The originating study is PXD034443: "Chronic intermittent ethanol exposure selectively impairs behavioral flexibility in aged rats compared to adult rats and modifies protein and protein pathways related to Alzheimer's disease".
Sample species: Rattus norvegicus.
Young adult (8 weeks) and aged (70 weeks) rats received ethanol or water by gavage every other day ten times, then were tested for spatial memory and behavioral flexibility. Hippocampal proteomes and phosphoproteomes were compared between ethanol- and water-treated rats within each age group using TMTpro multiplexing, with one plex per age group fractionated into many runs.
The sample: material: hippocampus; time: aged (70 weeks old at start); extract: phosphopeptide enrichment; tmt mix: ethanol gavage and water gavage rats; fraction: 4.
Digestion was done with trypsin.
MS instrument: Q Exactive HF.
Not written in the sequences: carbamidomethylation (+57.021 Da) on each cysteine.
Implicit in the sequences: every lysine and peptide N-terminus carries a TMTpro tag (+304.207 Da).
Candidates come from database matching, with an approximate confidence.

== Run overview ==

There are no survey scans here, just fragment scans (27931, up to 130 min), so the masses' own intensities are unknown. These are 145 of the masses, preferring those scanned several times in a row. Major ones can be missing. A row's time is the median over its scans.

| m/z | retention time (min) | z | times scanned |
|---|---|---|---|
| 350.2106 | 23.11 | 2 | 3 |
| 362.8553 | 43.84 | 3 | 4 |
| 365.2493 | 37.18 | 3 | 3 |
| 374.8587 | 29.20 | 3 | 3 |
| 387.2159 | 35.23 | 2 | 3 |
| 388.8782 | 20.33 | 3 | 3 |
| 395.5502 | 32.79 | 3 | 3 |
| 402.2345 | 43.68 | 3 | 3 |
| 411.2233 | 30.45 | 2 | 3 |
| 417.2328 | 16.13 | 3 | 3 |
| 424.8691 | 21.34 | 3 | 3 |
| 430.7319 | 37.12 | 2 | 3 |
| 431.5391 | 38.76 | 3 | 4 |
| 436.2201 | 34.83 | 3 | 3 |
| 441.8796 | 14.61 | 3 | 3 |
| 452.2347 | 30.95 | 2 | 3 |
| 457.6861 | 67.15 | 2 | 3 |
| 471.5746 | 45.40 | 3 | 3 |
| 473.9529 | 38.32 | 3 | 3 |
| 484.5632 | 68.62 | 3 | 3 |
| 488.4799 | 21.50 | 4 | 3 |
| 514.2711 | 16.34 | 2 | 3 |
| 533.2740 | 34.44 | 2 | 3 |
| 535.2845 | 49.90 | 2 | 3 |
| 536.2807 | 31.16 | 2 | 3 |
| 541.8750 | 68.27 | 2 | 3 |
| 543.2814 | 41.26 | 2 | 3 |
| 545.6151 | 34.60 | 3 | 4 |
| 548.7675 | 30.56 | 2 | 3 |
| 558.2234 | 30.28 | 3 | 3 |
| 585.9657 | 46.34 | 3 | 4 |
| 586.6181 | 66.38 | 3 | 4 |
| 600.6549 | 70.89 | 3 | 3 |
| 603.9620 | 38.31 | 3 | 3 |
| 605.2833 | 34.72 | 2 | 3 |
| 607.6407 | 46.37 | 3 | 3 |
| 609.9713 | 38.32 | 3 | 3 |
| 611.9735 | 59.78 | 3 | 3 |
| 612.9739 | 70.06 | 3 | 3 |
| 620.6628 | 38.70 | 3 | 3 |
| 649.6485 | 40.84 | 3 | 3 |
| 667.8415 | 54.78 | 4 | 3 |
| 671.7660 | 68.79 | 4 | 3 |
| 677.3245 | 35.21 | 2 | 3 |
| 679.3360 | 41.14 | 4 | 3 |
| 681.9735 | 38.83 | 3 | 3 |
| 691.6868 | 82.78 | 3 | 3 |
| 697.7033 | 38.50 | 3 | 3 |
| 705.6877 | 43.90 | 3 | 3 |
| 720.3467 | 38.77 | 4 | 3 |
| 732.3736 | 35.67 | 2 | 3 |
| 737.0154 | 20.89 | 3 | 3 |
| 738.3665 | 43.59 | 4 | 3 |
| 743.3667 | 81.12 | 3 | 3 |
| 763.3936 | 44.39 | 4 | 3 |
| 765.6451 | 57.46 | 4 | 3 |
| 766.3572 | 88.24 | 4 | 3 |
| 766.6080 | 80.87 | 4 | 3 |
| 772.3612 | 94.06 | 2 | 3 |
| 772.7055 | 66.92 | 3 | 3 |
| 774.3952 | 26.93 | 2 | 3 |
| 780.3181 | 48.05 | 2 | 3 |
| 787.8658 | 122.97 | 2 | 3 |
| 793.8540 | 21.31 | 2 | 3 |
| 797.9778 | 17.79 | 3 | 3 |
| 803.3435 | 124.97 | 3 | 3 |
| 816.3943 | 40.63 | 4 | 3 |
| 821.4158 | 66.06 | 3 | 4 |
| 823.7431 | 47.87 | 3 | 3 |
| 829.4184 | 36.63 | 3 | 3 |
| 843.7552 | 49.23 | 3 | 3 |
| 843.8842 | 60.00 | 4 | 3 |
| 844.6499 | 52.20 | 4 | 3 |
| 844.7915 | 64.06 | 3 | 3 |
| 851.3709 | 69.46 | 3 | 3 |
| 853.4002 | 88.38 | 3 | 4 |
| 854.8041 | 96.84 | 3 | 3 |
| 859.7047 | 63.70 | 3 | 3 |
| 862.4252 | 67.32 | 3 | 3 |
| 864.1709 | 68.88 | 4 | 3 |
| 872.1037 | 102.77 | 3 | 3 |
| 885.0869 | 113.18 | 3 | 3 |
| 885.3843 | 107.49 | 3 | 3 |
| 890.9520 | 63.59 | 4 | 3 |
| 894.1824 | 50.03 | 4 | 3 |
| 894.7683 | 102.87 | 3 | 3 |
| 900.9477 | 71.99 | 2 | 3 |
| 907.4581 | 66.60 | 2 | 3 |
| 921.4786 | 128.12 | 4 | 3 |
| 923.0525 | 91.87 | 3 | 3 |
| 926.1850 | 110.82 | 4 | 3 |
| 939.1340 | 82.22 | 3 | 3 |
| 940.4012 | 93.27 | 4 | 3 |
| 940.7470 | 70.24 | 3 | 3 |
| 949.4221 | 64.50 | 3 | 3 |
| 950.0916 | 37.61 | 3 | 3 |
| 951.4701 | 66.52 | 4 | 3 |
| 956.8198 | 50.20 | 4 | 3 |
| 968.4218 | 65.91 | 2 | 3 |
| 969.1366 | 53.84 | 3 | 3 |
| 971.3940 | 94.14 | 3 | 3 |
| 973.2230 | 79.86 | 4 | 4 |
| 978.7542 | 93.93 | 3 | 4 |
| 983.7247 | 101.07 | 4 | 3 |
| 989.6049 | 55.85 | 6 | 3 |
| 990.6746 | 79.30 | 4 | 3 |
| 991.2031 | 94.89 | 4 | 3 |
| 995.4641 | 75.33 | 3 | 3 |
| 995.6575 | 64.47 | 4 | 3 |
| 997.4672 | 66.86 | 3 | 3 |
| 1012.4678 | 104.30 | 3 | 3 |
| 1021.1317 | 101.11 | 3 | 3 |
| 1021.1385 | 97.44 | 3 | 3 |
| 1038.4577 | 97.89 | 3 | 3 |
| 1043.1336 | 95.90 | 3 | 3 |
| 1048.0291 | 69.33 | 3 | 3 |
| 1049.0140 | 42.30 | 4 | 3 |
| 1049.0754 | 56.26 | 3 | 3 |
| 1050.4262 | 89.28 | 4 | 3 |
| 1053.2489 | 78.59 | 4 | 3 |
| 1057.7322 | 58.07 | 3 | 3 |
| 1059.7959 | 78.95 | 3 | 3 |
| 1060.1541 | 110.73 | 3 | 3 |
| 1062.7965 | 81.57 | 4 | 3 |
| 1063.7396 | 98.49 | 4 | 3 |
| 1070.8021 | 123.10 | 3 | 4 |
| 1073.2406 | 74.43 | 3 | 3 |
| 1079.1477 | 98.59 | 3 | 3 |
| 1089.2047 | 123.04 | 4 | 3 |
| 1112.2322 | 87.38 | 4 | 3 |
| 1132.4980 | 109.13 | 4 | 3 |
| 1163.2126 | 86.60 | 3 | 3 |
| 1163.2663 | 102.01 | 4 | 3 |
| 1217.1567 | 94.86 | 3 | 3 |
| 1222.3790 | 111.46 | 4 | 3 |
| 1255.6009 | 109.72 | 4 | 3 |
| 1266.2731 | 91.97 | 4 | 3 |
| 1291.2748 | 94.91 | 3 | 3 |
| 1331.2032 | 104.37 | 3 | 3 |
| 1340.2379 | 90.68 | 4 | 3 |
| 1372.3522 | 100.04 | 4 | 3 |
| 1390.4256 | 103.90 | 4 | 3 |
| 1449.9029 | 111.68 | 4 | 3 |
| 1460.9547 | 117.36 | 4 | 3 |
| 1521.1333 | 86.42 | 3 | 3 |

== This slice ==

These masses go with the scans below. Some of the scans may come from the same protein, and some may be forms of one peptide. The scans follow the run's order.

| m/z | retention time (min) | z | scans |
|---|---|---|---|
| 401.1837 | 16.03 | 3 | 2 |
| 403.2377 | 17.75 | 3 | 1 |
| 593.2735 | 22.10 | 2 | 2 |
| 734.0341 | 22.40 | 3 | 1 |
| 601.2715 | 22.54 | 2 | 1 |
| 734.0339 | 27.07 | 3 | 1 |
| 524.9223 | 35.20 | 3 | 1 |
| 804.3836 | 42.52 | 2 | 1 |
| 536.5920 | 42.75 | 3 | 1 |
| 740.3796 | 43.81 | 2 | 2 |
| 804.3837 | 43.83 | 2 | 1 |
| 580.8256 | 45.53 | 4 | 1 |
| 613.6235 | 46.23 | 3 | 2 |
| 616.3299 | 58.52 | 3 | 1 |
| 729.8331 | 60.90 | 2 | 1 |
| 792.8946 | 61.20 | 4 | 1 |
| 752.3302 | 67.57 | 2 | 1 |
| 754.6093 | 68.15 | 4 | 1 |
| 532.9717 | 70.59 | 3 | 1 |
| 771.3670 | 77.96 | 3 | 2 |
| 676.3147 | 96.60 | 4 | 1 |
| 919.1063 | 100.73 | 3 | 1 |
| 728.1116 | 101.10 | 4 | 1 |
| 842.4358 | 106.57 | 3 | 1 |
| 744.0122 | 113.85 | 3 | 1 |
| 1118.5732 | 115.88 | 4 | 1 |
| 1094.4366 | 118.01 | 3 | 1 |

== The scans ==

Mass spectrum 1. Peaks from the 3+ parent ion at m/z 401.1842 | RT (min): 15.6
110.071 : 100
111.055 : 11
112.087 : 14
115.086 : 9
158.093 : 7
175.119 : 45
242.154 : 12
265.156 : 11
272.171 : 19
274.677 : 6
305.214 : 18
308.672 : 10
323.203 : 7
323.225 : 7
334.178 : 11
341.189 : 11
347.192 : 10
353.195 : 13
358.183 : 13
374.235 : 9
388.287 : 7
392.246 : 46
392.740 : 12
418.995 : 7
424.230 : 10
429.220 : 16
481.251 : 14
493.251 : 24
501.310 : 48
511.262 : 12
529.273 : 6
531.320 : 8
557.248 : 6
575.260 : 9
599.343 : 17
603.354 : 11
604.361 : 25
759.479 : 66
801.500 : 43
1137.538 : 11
Rank 1: SHSS[Phospho]M[Oxidation]PR
Match confidence: 0.70
Alternative assignments: SHS[Phospho]SM[Oxidation]PR - 0.25
Protein: Death-associated protein kinase 3 (Dapk3, O88764)
What each peak is, assuming the first:
- 110.07: Imm-H
- 112.09: Imm-R-NH3
- 158.09: y1-NH3
- 175.12: y1
- 265.16: b2 2+
- 272.17: y2
- 305.21: intact tag
- 308.67: b3 2+
- 392.25: b1
- 501.31: a2
- 575.26: y5-H3PO4

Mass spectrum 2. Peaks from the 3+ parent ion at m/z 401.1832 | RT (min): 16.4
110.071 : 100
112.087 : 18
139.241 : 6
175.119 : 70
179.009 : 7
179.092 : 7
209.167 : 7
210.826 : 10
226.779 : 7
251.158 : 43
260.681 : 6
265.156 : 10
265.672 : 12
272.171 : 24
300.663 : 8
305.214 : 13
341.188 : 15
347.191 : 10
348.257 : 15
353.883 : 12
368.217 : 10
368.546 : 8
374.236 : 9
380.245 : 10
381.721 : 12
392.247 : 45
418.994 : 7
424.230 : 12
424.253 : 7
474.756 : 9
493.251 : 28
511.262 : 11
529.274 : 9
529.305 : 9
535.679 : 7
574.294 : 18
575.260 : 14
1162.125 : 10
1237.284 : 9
Rank 1: SHS[Phospho]SM[Oxidation]PR
Match confidence: 0.55
Alternative assignments: SHSS[Phospho]M[Oxidation]PR - 0.35
Protein: Death-associated protein kinase 3 (Dapk3, O88764)
What each peak is, assuming the first:
- 110.07: Imm-H
- 112.09: Imm-R-NH3
- 175.12: y1
- 265.16: b2 2+
- 272.17: y2
- 305.21: intact tag
- 392.25: b1
- 529.31: b2
- 575.26: y5-H3PO4

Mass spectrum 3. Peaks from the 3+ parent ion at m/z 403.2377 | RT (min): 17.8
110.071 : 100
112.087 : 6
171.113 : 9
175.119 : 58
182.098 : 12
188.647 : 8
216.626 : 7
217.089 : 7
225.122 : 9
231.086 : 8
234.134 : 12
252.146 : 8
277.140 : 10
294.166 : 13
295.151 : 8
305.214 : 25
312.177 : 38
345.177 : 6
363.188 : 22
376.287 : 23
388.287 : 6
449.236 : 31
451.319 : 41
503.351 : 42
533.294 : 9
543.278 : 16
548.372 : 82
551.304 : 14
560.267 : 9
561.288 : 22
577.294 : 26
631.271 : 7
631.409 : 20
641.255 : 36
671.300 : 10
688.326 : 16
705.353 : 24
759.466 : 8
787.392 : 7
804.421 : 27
Rank 1: VVQQHHR
Match confidence: 0.99
Protein: Acid sphingomyelinase-like phosphodiesterase (Smpdl3b, Q4V7D9)
What each peak is:
- 110.07: Imm-H
- 112.09: Imm-R-NH3
- 175.12: y1
- 225.12: y3 2+
- 294.17: y2-H2O
- 295.15: y2-NH3
- 305.21: intact tag
- 312.18: y2
- 376.29: a1
- 449.24: y3
- 503.35: b2
- 560.27: y4-NH3
- 577.29: y4
- 631.41: b3
- 688.33: y5-NH3
- 705.35: y5
- 759.47: b4
- 787.39: y6-NH3
- 804.42: y6

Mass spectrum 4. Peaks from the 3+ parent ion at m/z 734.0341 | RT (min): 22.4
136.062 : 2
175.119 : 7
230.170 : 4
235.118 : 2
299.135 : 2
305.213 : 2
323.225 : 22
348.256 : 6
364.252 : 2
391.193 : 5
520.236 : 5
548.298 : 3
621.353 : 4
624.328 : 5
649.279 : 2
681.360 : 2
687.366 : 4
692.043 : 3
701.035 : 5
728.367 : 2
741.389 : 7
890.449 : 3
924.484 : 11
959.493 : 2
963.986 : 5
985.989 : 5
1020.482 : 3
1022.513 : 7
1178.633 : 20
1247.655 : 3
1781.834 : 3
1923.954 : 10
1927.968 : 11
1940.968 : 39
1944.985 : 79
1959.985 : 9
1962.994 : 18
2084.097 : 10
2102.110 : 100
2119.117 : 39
Rank 1: TQSPHS[Phospho]PKEESER
Match confidence: 0.99
Protein: Rho GTPase-activating protein 21 (Arhgap21, A0A8I6GDA1)
What each peak is:
- 175.12: y1
- 305.21: intact tag
- 391.19: y3
- 520.24: y4
- 621.35: b3
- 624.33: y8-H3PO4 2+
- 649.28: y5
- 741.39: y10-H3PO4 2+
- 924.48: b6-H3PO4
- 1178.63: y7
- 1247.66: y8-H3PO4

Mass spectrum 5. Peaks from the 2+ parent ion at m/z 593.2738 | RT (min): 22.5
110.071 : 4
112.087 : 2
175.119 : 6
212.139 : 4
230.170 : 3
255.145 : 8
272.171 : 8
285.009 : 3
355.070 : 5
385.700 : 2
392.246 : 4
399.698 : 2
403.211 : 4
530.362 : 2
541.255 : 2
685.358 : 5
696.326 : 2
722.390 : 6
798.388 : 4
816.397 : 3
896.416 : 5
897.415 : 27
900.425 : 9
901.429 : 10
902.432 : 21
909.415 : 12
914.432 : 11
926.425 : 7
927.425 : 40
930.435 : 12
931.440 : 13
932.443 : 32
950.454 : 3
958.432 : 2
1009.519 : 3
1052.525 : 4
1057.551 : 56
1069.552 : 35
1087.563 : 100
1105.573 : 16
Rank 1: SHS[Phospho]SMPR
Match confidence: 0.45
Alternative assignments: SHSS[Phospho]MPR - 0.45
Protein: Death-associated protein kinase 3 (Dapk3, O88764)
What each peak is, assuming the first:
- 110.07: Imm-H
- 112.09: Imm-R-NH3
- 175.12: y1
- 255.15: y2-NH3
- 272.17: y2
- 392.25: b1
- 403.21: y3
- 685.36: b4-H3PO4
- 696.33: y6-H3PO4
- 816.40: b5-H3PO4

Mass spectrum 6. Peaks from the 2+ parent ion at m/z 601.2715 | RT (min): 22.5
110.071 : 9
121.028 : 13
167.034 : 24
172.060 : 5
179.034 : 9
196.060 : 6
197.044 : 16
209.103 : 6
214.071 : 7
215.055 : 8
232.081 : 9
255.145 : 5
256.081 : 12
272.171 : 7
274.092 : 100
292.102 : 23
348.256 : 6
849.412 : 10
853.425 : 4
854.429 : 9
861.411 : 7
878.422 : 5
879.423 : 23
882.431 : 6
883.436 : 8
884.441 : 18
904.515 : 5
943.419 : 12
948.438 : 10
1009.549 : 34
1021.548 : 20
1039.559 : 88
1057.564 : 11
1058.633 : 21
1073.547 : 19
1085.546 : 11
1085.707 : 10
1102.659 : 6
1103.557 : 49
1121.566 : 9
Rank 1: S[Phospho]HSSM[Oxidation]PR
Match confidence: 0.35
Alternative assignments: SHS[Phospho]SM[Oxidation]PR - 0.15; SHSS[Phospho]M[Oxidation]PR - 0.10
Protein: Death-associated protein kinase 3 (Dapk3, O88764), if the peptide is right
What each peak is, assuming the first:
- 110.07: Imm-H
- 255.15: y2-NH3
- 272.17: y2

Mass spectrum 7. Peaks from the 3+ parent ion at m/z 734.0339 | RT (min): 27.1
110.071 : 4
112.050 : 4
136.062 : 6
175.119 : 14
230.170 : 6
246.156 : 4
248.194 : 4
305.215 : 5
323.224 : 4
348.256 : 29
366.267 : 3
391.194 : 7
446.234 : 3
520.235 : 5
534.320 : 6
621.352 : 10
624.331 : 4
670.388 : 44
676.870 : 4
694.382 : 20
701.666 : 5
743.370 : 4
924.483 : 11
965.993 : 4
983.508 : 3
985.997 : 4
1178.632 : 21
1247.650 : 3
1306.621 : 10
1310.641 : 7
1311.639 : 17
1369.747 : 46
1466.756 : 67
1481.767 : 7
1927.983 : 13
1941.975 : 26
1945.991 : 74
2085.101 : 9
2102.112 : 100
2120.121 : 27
The same precursor as scan 4, but 5 min later. The peaks in common include that scan's b3, y1, y3, y4 and y7.
Rank 1: TQSPHS[Phospho]PKEESER
Match confidence: 0.99
Protein: Rho GTPase-activating protein 21 (Arhgap21, A0A8I6GDA1)
What each peak is:
- 110.07: Imm-H
- 175.12: y1
- 305.22: intact tag
- 391.19: y3
- 520.24: y4
- 534.32: b2
- 621.35: b3
- 624.33: y8-H3PO4 2+
- 924.48: b6-H3PO4
- 1178.63: y7
- 1247.65: y8-H3PO4
- 1481.77: y10-H3PO4
- 1927.98: b12-H3PO4

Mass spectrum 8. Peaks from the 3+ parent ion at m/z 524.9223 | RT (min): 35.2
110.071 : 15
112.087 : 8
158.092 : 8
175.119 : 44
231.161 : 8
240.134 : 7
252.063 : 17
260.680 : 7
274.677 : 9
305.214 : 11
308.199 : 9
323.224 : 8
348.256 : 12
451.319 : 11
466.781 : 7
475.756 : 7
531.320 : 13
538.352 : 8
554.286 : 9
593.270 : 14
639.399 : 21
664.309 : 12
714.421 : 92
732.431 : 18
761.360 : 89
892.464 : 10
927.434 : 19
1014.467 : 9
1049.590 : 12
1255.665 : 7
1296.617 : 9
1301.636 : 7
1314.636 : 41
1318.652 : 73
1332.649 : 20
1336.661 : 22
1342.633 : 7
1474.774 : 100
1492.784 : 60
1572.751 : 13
Rank 1: RSPS[Phospho]PAAMSER
Match confidence: 0.99
Protein: VCP nuclear cofactor family member 1 (Vcf1, A0A0G2KAE7)
What each peak is:
- 112.09: Imm-R-NH3
- 158.09: y1-NH3
- 175.12: y1
- 231.16: b1 2+
- 240.13: int. PAA
- 274.68: b2 2+
- 305.21: intact tag
- 531.32: b2-NH3
- 593.27: y5
- 664.31: y6
- 714.42: b4-H3PO4
- 761.36: y7
- 927.43: y9-H3PO4
- 1014.47: y10-H3PO4
- 1572.75: prec

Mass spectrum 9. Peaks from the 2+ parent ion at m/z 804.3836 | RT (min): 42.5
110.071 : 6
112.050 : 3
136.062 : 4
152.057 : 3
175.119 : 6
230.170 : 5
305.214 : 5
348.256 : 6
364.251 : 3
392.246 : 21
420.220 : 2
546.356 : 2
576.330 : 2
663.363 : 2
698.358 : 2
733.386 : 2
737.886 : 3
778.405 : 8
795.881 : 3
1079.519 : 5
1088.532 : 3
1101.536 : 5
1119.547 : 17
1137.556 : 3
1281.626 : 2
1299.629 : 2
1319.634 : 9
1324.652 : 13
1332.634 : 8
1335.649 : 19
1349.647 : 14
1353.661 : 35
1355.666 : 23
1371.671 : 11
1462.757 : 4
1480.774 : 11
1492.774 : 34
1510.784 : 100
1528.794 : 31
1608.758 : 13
Rank 1: SPSSS[Phospho]TGSIASSR
Match confidence: 0.85
Protein: ADAM metallopeptidase domain 22 (Adam22, A0A8I6AMW2)
What each peak is:
- 175.12: y1
- 305.21: intact tag
- 364.25: a1
- 392.25: b1
- 420.22: y4
- 576.33: b3
- 663.36: b4
- 778.41: y8

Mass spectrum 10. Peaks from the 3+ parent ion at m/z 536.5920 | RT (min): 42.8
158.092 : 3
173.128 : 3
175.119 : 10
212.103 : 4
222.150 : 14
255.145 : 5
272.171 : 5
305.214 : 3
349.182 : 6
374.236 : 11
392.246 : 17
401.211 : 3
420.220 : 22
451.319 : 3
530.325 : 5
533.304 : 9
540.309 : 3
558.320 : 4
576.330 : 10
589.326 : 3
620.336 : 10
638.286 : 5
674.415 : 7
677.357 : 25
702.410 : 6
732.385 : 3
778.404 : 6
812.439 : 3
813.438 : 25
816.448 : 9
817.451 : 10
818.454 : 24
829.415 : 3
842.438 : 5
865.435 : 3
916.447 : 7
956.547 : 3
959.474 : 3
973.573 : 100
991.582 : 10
The same neutral mass as scan 9, in a different charge state and at about the same time. A modification may sit on another residue here, which would move the fragments between the two sites. The peaks in common include that scan's b1, b3, y1, y4 and y8.
Rank 1: SPSS[Phospho]STGSIASSR
Match confidence: 0.70
Alternative assignments: SPSSS[Phospho]TGSIASSR - 0.15; SPS[Phospho]SSTGSIASSR - 0.10; S[Phospho]PSSSTGSIASSR - 0.10
Protein: ADAM metallopeptidase domain 22 (Adam22, A0A8I6AMW2)
What each peak is, assuming the first:
- 158.09: y1-NH3
- 175.12: y1
- 305.21: intact tag
- 349.18: y3
- 392.25: b1
- 420.22: y4
- 533.30: y5
- 558.32: b3-H2O
- 576.33: b3
- 620.34: y6
- 677.36: y7
- 732.39: b5-H3PO4
- 778.40: y8
- 865.44: y9

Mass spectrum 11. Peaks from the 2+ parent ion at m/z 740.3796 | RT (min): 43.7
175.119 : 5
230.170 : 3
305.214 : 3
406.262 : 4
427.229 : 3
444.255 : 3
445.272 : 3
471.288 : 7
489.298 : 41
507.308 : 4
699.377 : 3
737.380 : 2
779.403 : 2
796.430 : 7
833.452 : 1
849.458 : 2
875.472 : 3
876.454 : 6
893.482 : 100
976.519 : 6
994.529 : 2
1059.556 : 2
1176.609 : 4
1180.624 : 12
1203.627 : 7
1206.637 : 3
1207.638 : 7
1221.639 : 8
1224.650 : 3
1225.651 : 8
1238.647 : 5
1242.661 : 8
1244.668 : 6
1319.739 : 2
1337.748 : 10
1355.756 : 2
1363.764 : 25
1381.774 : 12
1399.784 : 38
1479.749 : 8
Rank 1: TT[Phospho]PPPSAPTAR
Match confidence: 0.98
Protein: Rho GTPase-activating protein 21 (Arhgap21, A0A8I6GDA1)
What each peak is:
- 175.12: y1
- 305.21: intact tag
- 406.26: b1
- 427.23: y4-NH3
- 444.26: y4
- 489.30: b2-H3PO4
- 699.38: y7
- 779.40: y8-NH3
- 796.43: y8
- 875.47: y9-H2O
- 876.45: y9-NH3
- 893.48: y9
- 976.52: y10-H3PO4
- 1479.75: prec

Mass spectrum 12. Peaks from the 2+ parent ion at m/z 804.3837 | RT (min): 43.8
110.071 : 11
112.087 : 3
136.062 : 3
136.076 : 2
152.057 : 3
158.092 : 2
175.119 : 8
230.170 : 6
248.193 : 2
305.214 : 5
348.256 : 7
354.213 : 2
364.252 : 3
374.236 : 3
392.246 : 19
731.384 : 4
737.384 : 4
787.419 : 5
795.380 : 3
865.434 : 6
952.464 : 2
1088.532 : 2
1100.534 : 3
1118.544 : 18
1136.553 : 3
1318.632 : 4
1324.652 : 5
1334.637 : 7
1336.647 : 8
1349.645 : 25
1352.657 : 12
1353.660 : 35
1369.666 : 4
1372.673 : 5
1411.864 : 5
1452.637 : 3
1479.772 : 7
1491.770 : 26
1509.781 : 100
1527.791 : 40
Rank 1: SPS[Phospho]SSTGSIASSR
Match confidence: 0.60
Alternative assignments: S[Phospho]PSSSTGSIASSR - 0.20; SPSS[Phospho]STGSIASSR - 0.05
Protein: ADAM metallopeptidase domain 22 (Adam22, A0A8I6AMW2)
What each peak is, assuming the first:
- 112.09: Imm-R-NH3
- 158.09: y1-NH3
- 175.12: y1
- 305.21: intact tag
- 364.25: a1
- 392.25: b1
- 795.38: prec-H2O 2+
- 865.43: y9
- 952.46: y10
- 1118.54: y12-H3PO4

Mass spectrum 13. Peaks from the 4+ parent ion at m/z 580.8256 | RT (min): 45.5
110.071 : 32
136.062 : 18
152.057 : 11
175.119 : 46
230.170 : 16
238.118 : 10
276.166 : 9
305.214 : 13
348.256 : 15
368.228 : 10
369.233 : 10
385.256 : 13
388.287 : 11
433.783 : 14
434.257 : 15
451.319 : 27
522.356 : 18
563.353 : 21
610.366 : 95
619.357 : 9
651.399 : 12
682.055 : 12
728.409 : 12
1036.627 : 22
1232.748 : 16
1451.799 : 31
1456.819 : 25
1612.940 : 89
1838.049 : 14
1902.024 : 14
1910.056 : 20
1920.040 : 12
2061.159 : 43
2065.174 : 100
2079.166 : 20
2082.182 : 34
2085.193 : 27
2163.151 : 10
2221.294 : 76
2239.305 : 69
Rank 1: EKPQPGRQT[Phospho]PQPLR
Match confidence: 0.90
Protein: Rho GTPase-activating protein 21 (Arhgap21, A0A8I6GDA1)
What each peak is:
- 175.12: y1
- 305.21: intact tag
- 368.23: y3-NH3
- 385.26: y3
- 433.78: b2 2+
- 434.26: b1
- 610.37: y5
- 1612.94: b9-H3PO4
- 1838.05: b11-H3PO4

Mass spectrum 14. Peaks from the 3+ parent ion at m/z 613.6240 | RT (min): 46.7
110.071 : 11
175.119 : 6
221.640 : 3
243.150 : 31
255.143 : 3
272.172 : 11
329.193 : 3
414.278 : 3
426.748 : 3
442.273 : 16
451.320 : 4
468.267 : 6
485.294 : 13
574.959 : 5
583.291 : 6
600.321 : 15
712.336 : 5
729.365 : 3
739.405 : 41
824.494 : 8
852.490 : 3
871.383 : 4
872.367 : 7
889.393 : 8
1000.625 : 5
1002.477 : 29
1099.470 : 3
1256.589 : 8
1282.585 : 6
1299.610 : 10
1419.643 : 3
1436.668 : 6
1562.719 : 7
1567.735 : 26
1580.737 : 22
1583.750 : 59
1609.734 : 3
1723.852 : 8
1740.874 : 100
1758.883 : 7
Rank 1: HIS[Phospho]DICEN[Deamidated]GRPR
Match confidence: 0.90
Protein: ADAM metallopeptidase domain 22 (Adam22, A0A8I6AMW2)
What each peak is:
- 110.07: Imm-H
- 175.12: y1
- 221.64: b1 2+
- 243.15: y4 2+
- 255.14: y2-NH3
- 272.17: y2
- 414.28: a1
- 426.75: b5-H3PO4 2+
- 442.27: b1
- 468.27: y4-NH3
- 485.29: y4
- 583.29: y5-NH3
- 600.32: y5
- 712.34: y6-NH3
- 729.37: y6
- 739.41: b4-H3PO4
- 852.49: b5-H3PO4
- 871.38: y7-H2O
- 872.37: y7-NH3
- 889.39: y7
- 1002.48: y8
- 1256.59: b8-H3PO4
- 1299.61: y11-H3PO4

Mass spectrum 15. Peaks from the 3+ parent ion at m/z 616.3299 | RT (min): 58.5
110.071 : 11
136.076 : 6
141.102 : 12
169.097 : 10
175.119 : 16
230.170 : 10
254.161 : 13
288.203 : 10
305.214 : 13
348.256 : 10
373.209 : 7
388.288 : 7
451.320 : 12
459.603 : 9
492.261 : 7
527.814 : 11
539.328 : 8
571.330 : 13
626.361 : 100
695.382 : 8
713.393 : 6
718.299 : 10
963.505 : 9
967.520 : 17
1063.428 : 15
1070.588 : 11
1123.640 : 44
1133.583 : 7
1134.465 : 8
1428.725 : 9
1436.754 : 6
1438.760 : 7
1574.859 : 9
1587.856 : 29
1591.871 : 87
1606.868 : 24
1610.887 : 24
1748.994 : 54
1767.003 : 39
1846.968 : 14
Rank 1: MAKDS[Phospho]PRPGLS
Match confidence: 0.90
Protein: Protein tyrosine phosphatase domain-containing protein 1 (Ptpdc1, A6J6Y8)
What each peak is:
- 305.21: intact tag
- 373.21: y4
- 527.81: b4 2+
- 626.36: y6
- 695.38: y7-H3PO4
- 1123.64: b5-H3PO4
- 1846.97: prec

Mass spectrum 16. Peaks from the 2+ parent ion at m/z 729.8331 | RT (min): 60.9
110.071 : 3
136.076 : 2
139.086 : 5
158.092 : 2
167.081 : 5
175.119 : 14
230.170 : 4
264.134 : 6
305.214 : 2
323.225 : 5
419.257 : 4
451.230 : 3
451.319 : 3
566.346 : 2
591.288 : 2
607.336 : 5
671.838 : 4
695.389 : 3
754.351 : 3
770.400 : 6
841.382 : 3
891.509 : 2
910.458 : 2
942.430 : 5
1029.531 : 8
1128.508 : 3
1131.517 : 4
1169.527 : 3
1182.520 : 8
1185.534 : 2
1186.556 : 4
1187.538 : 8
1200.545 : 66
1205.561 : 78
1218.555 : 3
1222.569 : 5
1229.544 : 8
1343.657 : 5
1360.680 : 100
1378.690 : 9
Rank 1: NTSYAS[Phospho]FER
Match confidence: 0.90
Protein: Death-associated protein kinase 3 (Dapk3, O88764)
What each peak is:
- 136.08: Imm-Y
- 158.09: y1-NH3
- 175.12: y1
- 305.21: intact tag
- 419.26: b1
- 451.23: y3
- 591.29: y5-H3PO4
- 607.34: b3
- 754.35: y6-H3PO4
- 770.40: b4
- 841.38: y7-H3PO4
- 910.46: b6-H3PO4
- 942.43: y8-H3PO4

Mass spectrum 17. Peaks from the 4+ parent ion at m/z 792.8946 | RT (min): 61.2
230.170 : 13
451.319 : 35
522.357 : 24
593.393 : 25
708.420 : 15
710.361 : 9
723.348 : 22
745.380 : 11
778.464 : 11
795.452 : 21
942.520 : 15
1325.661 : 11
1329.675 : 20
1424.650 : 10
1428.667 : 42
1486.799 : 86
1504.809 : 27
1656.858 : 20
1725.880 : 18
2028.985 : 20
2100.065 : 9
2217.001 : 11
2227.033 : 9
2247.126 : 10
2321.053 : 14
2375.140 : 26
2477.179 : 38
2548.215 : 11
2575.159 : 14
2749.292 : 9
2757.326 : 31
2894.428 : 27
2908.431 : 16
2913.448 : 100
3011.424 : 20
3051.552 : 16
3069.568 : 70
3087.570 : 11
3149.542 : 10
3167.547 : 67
Rank 1: SSEDSGSRKDSSS[Phospho]EVFSDAAK
Match confidence: 0.20
Alternative assignments: SSEDS[Phospho]GSRKDSSSEVFSDAAK - 0.20; SSEDSGSRKDSS[Phospho]SEVFSDAAK - 0.20; SSEDSGSRKDS[Phospho]SSEVFSDAAK - 0.15
Protein: Rho GTPase-activating protein 21 (Arhgap21, A0A8I6GDA1), if the peptide is right
What each peak is, assuming the first:
- 451.32: y1
- 522.36: y2
- 593.39: y3
- 708.42: y4
- 723.35: b4
- 795.45: y5
- 942.52: y6
- 1424.65: y10
- 2227.03: b15

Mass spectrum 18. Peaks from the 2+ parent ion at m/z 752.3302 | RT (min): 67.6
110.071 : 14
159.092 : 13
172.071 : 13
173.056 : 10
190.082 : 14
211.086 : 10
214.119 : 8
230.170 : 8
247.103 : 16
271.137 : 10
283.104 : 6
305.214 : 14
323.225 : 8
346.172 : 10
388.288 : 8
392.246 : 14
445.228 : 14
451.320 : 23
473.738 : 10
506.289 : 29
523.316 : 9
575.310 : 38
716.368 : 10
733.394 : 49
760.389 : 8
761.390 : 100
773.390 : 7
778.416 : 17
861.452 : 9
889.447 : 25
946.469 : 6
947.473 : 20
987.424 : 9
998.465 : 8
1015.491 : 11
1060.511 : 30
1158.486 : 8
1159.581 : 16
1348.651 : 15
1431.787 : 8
Rank 1: SNS[Phospho]WQGNVGGN
Match confidence: 0.99
Protein: ADAM metallopeptidase domain 22 (Adam22, A0A8I6AMW2)
What each peak is:
- 159.09: Imm-W
- 172.07: y2-H2O
- 173.06: y2-NH3
- 190.08: y2
- 214.12: int. NV
- 247.10: y3
- 305.21: intact tag
- 346.17: y4
- 392.25: b1
- 506.29: b2
- 575.31: b3-H3PO4
- 761.39: b4-H3PO4
- 889.45: b5-H3PO4
- 946.47: b6-H3PO4
- 987.42: b5
- 1060.51: b7-H3PO4
- 1158.49: b7
- 1159.58: b8-H3PO4

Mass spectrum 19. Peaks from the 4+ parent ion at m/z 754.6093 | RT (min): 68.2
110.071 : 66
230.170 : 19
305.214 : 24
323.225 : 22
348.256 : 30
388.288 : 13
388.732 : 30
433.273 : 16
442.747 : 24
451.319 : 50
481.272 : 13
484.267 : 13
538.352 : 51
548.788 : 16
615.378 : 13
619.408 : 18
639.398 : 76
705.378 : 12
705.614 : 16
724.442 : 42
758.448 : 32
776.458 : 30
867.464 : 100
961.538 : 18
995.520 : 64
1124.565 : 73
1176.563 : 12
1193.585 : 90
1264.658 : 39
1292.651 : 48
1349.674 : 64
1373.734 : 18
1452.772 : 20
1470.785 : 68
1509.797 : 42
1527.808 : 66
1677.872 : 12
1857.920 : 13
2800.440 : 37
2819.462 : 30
Rank 1: QLS[Phospho]HDQES[Phospho]VGPPSLDGQHTSK
Match confidence: 0.80
Alternative assignments: QLS[Phospho]HDQESVGPPS[Phospho]LDGQHTSK - 0.15
Protein: Rho GTPase-activating protein 21 (Arhgap21, A0A8I6GDA1)
What each peak is, assuming the first:
- 110.07: Imm-H
- 305.21: intact tag
- 388.73: y4 2+
- 433.27: b1
- 451.32: y1
- 481.27: y6 2+
- 538.35: y2
- 615.38: b3-H3PO4
- 639.40: y3
- 758.45: y4-H2O
- 776.46: y4
- 867.46: b5-H3PO4
- 961.54: y6
- 995.52: b6-H3PO4
- 1124.57: b7-H3PO4
- 1373.73: y10
- 1452.77: y11-H2O
- 1470.79: y11
- 1509.80: y12-H2O
- 1527.81: y12

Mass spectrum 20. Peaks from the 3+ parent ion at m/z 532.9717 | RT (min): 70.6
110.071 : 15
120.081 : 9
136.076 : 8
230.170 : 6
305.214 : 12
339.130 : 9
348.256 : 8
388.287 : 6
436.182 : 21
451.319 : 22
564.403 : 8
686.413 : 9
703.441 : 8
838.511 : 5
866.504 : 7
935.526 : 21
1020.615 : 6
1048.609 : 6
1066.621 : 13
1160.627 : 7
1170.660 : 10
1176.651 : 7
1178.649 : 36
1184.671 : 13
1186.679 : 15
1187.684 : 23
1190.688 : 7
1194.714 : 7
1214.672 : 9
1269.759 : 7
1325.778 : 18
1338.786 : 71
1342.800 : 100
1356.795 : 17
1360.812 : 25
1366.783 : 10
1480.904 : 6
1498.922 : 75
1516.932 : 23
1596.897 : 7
Rank 1: LREYS[Phospho]LK
Match confidence: 0.90
Protein: Death-associated protein kinase 3 (Dapk3, O88764)
What each peak is:
- 136.08: Imm-Y
- 305.21: intact tag
- 451.32: y1
- 564.40: y2
- 686.41: b3-NH3
- 703.44: b3
- 838.51: a4
- 866.50: b4
- 935.53: b5-H3PO4
- 1048.61: b6-H3PO4
- 1596.90: prec

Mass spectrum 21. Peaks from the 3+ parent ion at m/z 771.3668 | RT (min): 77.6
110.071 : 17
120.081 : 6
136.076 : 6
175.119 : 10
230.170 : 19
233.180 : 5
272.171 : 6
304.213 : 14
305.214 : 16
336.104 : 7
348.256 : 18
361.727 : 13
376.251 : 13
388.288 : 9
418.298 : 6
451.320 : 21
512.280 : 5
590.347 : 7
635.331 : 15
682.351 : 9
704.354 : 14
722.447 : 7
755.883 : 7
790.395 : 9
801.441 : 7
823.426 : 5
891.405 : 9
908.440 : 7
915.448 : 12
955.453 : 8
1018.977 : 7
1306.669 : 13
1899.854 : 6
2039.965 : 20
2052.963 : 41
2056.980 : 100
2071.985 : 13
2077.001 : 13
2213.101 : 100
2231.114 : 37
Rank 1: AGSDS[Phospho]FGPGEWDDRK
Match confidence: 0.99
Protein: Transmembrane BAX inhibitor motif containing 1 (Tmbim1, A0A0G2K356)
What each peak is:
- 120.08: Imm-F
- 304.21: y2 2+
- 305.21: intact tag
- 348.26: a1
- 361.73: y3 2+
- 376.25: b1
- 451.32: y1
- 512.28: y5 2+
- 635.33: b4
- 682.35: y9 2+
- 704.35: b5-H3PO4
- 722.45: y3
- 755.88: y10 2+
- 790.40: y11-H3PO4 2+
- 908.44: b7-H3PO4
- 1306.67: y8

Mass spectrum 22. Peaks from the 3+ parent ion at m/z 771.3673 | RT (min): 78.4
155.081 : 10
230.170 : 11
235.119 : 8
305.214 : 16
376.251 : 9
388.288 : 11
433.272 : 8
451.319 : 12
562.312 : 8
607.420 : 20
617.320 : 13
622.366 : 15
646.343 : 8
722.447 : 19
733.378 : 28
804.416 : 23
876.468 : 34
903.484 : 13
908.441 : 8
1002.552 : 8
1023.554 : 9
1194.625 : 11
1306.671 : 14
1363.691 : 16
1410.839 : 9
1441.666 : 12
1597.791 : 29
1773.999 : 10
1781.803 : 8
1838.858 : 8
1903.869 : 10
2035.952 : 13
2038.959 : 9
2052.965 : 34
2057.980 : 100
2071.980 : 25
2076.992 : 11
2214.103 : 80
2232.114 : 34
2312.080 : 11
The same precursor as scan 21. A modification may sit on another residue here, which would move the fragments between the two sites. The peaks in common include that scan's b1, y1, y3 and y8.
Rank 1: AGS[Phospho]DSFGPGEWDDRK
Match confidence: 0.85
Alternative assignments: AGSDS[Phospho]FGPGEWDDRK - 0.15
Protein: Transmembrane BAX inhibitor motif containing 1 (Tmbim1, A0A0G2K356)
What each peak is, assuming the first:
- 305.21: intact tag
- 376.25: b1
- 433.27: b2
- 451.32: y1
- 607.42: y2
- 617.32: b4-H3PO4
- 722.45: y3
- 908.44: b7-H3PO4
- 1023.55: y5
- 1306.67: y8
- 1363.69: y9
- 1597.79: y11
- 1838.86: y14-H3PO4
- 2312.08: prec

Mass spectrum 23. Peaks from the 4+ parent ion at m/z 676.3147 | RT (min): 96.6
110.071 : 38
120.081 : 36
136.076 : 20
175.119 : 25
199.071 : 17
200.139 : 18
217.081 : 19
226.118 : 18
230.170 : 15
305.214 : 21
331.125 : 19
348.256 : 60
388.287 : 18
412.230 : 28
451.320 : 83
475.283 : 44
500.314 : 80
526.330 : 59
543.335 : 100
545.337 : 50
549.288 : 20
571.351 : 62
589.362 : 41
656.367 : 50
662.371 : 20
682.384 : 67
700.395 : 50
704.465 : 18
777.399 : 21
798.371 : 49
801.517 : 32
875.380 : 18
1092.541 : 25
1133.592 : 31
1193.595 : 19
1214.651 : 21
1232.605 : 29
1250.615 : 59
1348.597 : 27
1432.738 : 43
Rank 1: TS[Phospho]PQLSENLGTSDLDLHAS[Phospho]PR
Match confidence: 0.98
Protein: Rho GTPase-activating protein 21 (Arhgap21, A0A8I6GDA1)
What each peak is:
- 110.07: Imm-H
- 175.12: y1
- 305.21: intact tag
- 331.13: int. SEN
- 412.23: y4-H3PO4
- 475.28: b2-H3PO4
- 549.29: y5-H3PO4
- 662.37: y6-H3PO4
- 700.40: b4-H3PO4
- 777.40: y7-H3PO4
- 798.37: b4
- 875.38: y7
- 1092.54: y10-H3PO4
- 1193.60: y11-H3PO4
- 1250.62: y12-H3PO4
- 1348.60: y12

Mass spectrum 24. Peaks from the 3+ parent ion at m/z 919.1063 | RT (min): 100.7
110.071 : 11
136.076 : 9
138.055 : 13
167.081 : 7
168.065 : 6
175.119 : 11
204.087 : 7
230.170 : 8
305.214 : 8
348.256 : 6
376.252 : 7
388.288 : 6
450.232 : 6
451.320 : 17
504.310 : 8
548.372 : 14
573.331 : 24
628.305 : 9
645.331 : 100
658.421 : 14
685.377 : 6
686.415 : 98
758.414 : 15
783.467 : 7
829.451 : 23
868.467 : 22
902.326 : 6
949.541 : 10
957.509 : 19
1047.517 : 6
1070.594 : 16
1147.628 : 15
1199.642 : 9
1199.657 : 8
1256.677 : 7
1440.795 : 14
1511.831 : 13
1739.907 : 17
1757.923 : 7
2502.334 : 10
Rank 1: AQS[Phospho]LPPS[Phospho]PENAELQAIPGSQTR
Match confidence: 0.99
Protein: Metal transporter (Cnnm3, D4ACK7)
What each peak is:
- 175.12: y1
- 305.21: intact tag
- 348.26: a1
- 376.25: b1
- 504.31: b2
- 573.33: b3-H3PO4
- 628.31: y6-NH3
- 645.33: y6
- 686.42: b4-H3PO4
- 758.41: y7
- 783.47: b5-H3PO4
- 829.45: y8
- 957.51: y9
- 1047.52: b7-H3PO4
- 1070.59: y10
- 1199.64: y11

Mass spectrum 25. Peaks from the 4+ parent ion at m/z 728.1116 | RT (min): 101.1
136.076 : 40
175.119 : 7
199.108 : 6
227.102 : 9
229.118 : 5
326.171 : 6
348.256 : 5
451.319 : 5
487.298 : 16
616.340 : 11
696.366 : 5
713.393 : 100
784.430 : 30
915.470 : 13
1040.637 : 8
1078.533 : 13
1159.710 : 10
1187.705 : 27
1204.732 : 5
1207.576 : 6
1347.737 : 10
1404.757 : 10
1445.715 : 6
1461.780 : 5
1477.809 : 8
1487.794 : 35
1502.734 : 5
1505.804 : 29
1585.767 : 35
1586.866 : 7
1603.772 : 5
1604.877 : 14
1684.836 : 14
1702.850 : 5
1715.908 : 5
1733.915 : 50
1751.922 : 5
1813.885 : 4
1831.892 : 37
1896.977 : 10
Rank 1: KAYS[Phospho]FCGTVEYMAPEVVNR
Match confidence: 0.99
Protein: Ribosomal protein S6 kinase alpha-1 (Rps6ka1, Q63531)
What each peak is:
- 136.08: Imm-Y
- 175.12: y1
- 199.11: int. PE-CO
- 227.10: int. PE
- 229.12: int. VE
- 326.17: int. PEV
- 487.30: y4
- 616.34: y5
- 696.37: y6-NH3
- 713.39: y6
- 784.43: y7
- 915.47: y8
- 1040.64: b4-H3PO4
- 1078.53: y9
- 1187.71: b5-H3PO4
- 1207.58: y10
- 1347.74: b6-H3PO4
- 1404.76: b7-H3PO4
- 1445.72: b6
- 1502.73: b7
- 1505.80: b8-H3PO4
- 1585.77: b8-H2O
- 1603.77: b8
- 1604.88: b9-H3PO4
- 1684.84: b9-H2O
- 1702.85: b9
- 1733.92: b10-H3PO4
- 1813.89: b10-H2O
- 1831.89: b10
- 1896.98: b11-H3PO4

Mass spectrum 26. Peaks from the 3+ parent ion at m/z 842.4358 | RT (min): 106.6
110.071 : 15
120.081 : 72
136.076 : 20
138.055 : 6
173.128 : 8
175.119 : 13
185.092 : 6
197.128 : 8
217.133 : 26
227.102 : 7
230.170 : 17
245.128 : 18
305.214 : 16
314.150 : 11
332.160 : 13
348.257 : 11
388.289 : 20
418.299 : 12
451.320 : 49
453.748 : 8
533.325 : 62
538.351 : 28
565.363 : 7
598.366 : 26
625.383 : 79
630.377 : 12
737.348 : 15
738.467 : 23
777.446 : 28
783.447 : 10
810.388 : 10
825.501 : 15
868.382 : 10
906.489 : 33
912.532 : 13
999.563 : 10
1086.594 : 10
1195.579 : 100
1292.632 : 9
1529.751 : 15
Rank 1: LDPFESSDPFSSSSISSK
Match confidence: 0.99
Protein: Epidermal growth factor receptor pathway substrate 15-like 1 (Eps15l1, A0A8I6AID0)
What each peak is:
- 120.08: Imm-F
- 217.13: int. PF-CO
- 245.13: int. PF
- 305.21: intact tag
- 314.15: int. PFS-H2O
- 332.16: int. PFS
- 418.30: b1
- 451.32: y1
- 533.33: b2
- 538.35: y2
- 625.38: y3
- 630.38: b3
- 738.47: y4
- 777.45: b4
- 825.50: y5
- 906.49: b5
- 912.53: y6
- 999.56: y7
- 1086.59: y8
- 1195.58: b8
- 1292.63: b9

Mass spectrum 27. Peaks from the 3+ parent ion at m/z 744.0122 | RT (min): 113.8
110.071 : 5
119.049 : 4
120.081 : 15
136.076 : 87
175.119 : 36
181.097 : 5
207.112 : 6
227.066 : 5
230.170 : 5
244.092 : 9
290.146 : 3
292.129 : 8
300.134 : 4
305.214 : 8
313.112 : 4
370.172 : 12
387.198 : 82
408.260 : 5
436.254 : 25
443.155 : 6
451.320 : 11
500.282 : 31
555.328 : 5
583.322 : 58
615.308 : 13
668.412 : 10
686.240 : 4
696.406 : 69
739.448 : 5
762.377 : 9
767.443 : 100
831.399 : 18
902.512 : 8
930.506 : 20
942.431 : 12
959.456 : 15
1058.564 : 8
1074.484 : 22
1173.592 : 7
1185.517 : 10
Rank 1: MFLAYQDQS[Phospho]FDIPDR
Match confidence: 0.99
Protein: RCG19935, isoform CRA_b (rCG_19935, A6KTD2)
What each peak is:
- 120.08: Imm-F
- 136.08: Imm-Y
- 175.12: y1
- 244.09: int. QD
- 290.15: y2
- 292.13: int. YQ
- 305.21: intact tag
- 370.17: y3-NH3
- 387.20: y3
- 408.26: a1
- 436.25: b1
- 500.28: y4
- 555.33: a2
- 583.32: b2
- 615.31: y5
- 668.41: a3
- 696.41: b3
- 739.45: a4
- 762.38: y6
- 767.44: b4
- 831.40: y7-H3PO4
- 902.51: a5
- 930.51: b5
- 959.46: y8-H3PO4
- 1058.56: b6
- 1074.48: y9-H3PO4
- 1173.59: b7

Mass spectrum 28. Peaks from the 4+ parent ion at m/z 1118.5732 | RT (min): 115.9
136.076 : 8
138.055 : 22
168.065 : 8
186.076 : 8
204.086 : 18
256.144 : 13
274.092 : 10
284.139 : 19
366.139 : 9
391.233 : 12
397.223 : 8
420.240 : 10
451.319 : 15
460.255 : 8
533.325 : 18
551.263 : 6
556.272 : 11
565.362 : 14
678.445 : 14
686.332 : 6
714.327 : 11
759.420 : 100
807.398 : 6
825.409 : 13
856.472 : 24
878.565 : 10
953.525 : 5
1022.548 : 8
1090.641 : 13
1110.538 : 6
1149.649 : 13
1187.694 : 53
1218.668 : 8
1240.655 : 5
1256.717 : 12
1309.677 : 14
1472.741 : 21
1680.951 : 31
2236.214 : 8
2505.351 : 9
Rank 1: DIPEPPPVCYPWLPATPSATAQPVEVS[Phospho]PPDSLLNK
Match confidence: 0.95
Protein: Rho GTPase-activating protein 21 (Arhgap21, A0A8I6GDA1)
What each peak is:
- 136.08: Imm-Y
- 256.14: int. PW-CO
- 284.14: int. PW
- 391.23: int. PPPV
- 397.22: int. PWL
- 420.24: b1
- 451.32: y1
- 533.33: b2
- 551.26: int. PPPVC
- 556.27: int. PSATAQ
- 565.36: y2
- 678.45: y3
- 714.33: int. PPPVCY
- 759.42: b4
- 856.47: b5
- 878.57: y5
- 953.53: b6
- 1090.64: y7
- 1149.65: b8
- 1187.69: y8
- 1256.72: y9-H3PO4
- 1309.68: b9
- 1472.74: b10
- 1680.95: y13-H3PO4
- 2236.21: y19-H3PO4
- 2505.35: y22-H3PO4

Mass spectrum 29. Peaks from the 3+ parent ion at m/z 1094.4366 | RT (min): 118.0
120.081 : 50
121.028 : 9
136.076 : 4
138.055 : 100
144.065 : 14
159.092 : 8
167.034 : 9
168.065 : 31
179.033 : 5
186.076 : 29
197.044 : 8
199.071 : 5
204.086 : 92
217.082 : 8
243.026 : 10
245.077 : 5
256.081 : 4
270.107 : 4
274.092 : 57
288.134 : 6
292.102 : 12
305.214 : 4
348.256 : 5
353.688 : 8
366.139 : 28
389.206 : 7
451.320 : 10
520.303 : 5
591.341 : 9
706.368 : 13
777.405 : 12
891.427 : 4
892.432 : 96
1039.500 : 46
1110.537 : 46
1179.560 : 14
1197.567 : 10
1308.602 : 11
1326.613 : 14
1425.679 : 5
Rank 1: SQADADFASEVMS[Phospho]VSDWEEFDNSSED
Match confidence: 0.25
Alternative assignments: SQADADFASEVMSVSDWEEFDNS[Phospho]SED - 0.25; SQADADFASEVMSVS[Phospho]DWEEFDNSSED - 0.20; SQADADFASEVMSVSDWEEFDNSS[Phospho]ED - 0.20
Protein: Kelch-like protein 22 (Klhl22, D3ZZC3)
What each peak is, assuming the first:
- 120.08: Imm-F
- 159.09: Imm-W
- 199.07: int. SE-H2O
- 217.08: int. SE
- 245.08: y2-H2O
- 305.21: intact tag
- 520.30: b2
- 591.34: b3
- 706.37: b4
- 777.41: b5
- 892.43: b6
- 1039.50: b7
- 1110.54: b8
- 1179.56: b9-H2O
- 1197.57: b9
- 1308.60: b10-H2O
- 1326.61: b10
- 1425.68: b11

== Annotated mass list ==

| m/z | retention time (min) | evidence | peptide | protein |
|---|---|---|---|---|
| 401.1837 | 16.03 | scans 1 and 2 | SHSS[Phospho]M[Oxidation]PR (site uncertain) | Dapk3 |
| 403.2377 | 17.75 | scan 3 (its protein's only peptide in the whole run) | VVQQHHR | Smpdl3b (rests on one peptide) |
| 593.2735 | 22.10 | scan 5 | SHS[Phospho]SMPR (site uncertain) | Dapk3 |
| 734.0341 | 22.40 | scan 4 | TQSPHS[Phospho]PKEESER | Arhgap21 |
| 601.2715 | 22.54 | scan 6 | S[Phospho]HSSM[Oxidation]PR (only a guess) | Dapk3, if the peptide is right |
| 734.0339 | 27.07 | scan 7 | TQSPHS[Phospho]PKEESER | Arhgap21 |
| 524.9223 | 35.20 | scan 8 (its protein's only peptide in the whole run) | RSPS[Phospho]PAAMSER | Vcf1 (rests on one peptide) |
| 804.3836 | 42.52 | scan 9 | SPSSS[Phospho]TGSIASSR | Adam22 |
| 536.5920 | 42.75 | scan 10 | SPSS[Phospho]STGSIASSR (site uncertain) | Adam22 |
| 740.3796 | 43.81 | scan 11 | TT[Phospho]PPPSAPTAR | Arhgap21 |
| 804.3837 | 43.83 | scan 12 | SPS[Phospho]SSTGSIASSR (site uncertain) | Adam22 |
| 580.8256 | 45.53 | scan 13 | EKPQPGRQT[Phospho]PQPLR | Arhgap21 |
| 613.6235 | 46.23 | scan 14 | HIS[Phospho]DICEN[Deamidated]GRPR | Adam22 |
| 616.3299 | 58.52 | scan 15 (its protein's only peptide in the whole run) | MAKDS[Phospho]PRPGLS | Ptpdc1 (rests on one peptide) |
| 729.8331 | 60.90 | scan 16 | NTSYAS[Phospho]FER | Dapk3 |
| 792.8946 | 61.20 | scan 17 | SSEDSGSRKDSSS[Phospho]EVFSDAAK (only a guess) | Arhgap21, if the peptide is right |
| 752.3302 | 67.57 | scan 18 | SNS[Phospho]WQGNVGGN | Adam22 |
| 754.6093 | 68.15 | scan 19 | QLS[Phospho]HDQES[Phospho]VGPPSLDGQHTSK (site uncertain) | Arhgap21 |
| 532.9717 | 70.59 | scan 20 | LREYS[Phospho]LK | Dapk3 |
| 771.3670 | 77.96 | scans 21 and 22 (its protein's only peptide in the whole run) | AGSDS[Phospho]FGPGEWDDRK | Tmbim1 (rests on one peptide) |
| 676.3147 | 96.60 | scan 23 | TS[Phospho]PQLSENLGTSDLDLHAS[Phospho]PR | Arhgap21 |
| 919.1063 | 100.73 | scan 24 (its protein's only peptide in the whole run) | AQS[Phospho]LPPS[Phospho]PENAELQAIPGSQTR | Cnnm3 (rests on one peptide) |
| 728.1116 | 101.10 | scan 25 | KAYS[Phospho]FCGTVEYMAPEVVNR | Rps6ka1 |
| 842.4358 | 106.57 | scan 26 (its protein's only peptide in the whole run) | LDPFESSDPFSSSSISSK | Eps15l1 (rests on one peptide) |
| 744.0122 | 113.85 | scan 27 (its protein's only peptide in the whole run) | MFLAYQDQS[Phospho]FDIPDR | RCG19935, isoform CRA_b (A6KTD2) (rests on one peptide) |
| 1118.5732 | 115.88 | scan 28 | DIPEPPPVCYPWLPATPSATAQPVEVS[Phospho]PPDSLLNK | Arhgap21 |
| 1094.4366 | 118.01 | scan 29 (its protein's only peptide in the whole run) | SQADADFASEVMS[Phospho]VSDWEEFDNSSED (site uncertain) | Klhl22 (rests on one peptide) |

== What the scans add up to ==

- Scans 1, 2, 5, 16 and 20: 3 peptides of Death-associated protein kinase 3 (Dapk3, O88764). These scans cover residues 297-319 of its 448 residues. Scan 6 may belong here too.
- Scans 4, 7, 11, 13, 19, 23 and 28: 6 peptides of Rho GTPase-activating protein 21 (Arhgap21, A0A8I6GDA1). These scans cover residues 199-233, 321-331, 695-715, 742-755, 858-878 and 1126-1138 of its 1981 residues. Scan 17 may belong here too.
- Scans 9, 10, 12, 14 and 18: 3 peptides of ADAM metallopeptidase domain 22 (Adam22, A0A8I6AMW2). These scans cover residues 846-868 and 892-904 of its 932 residues.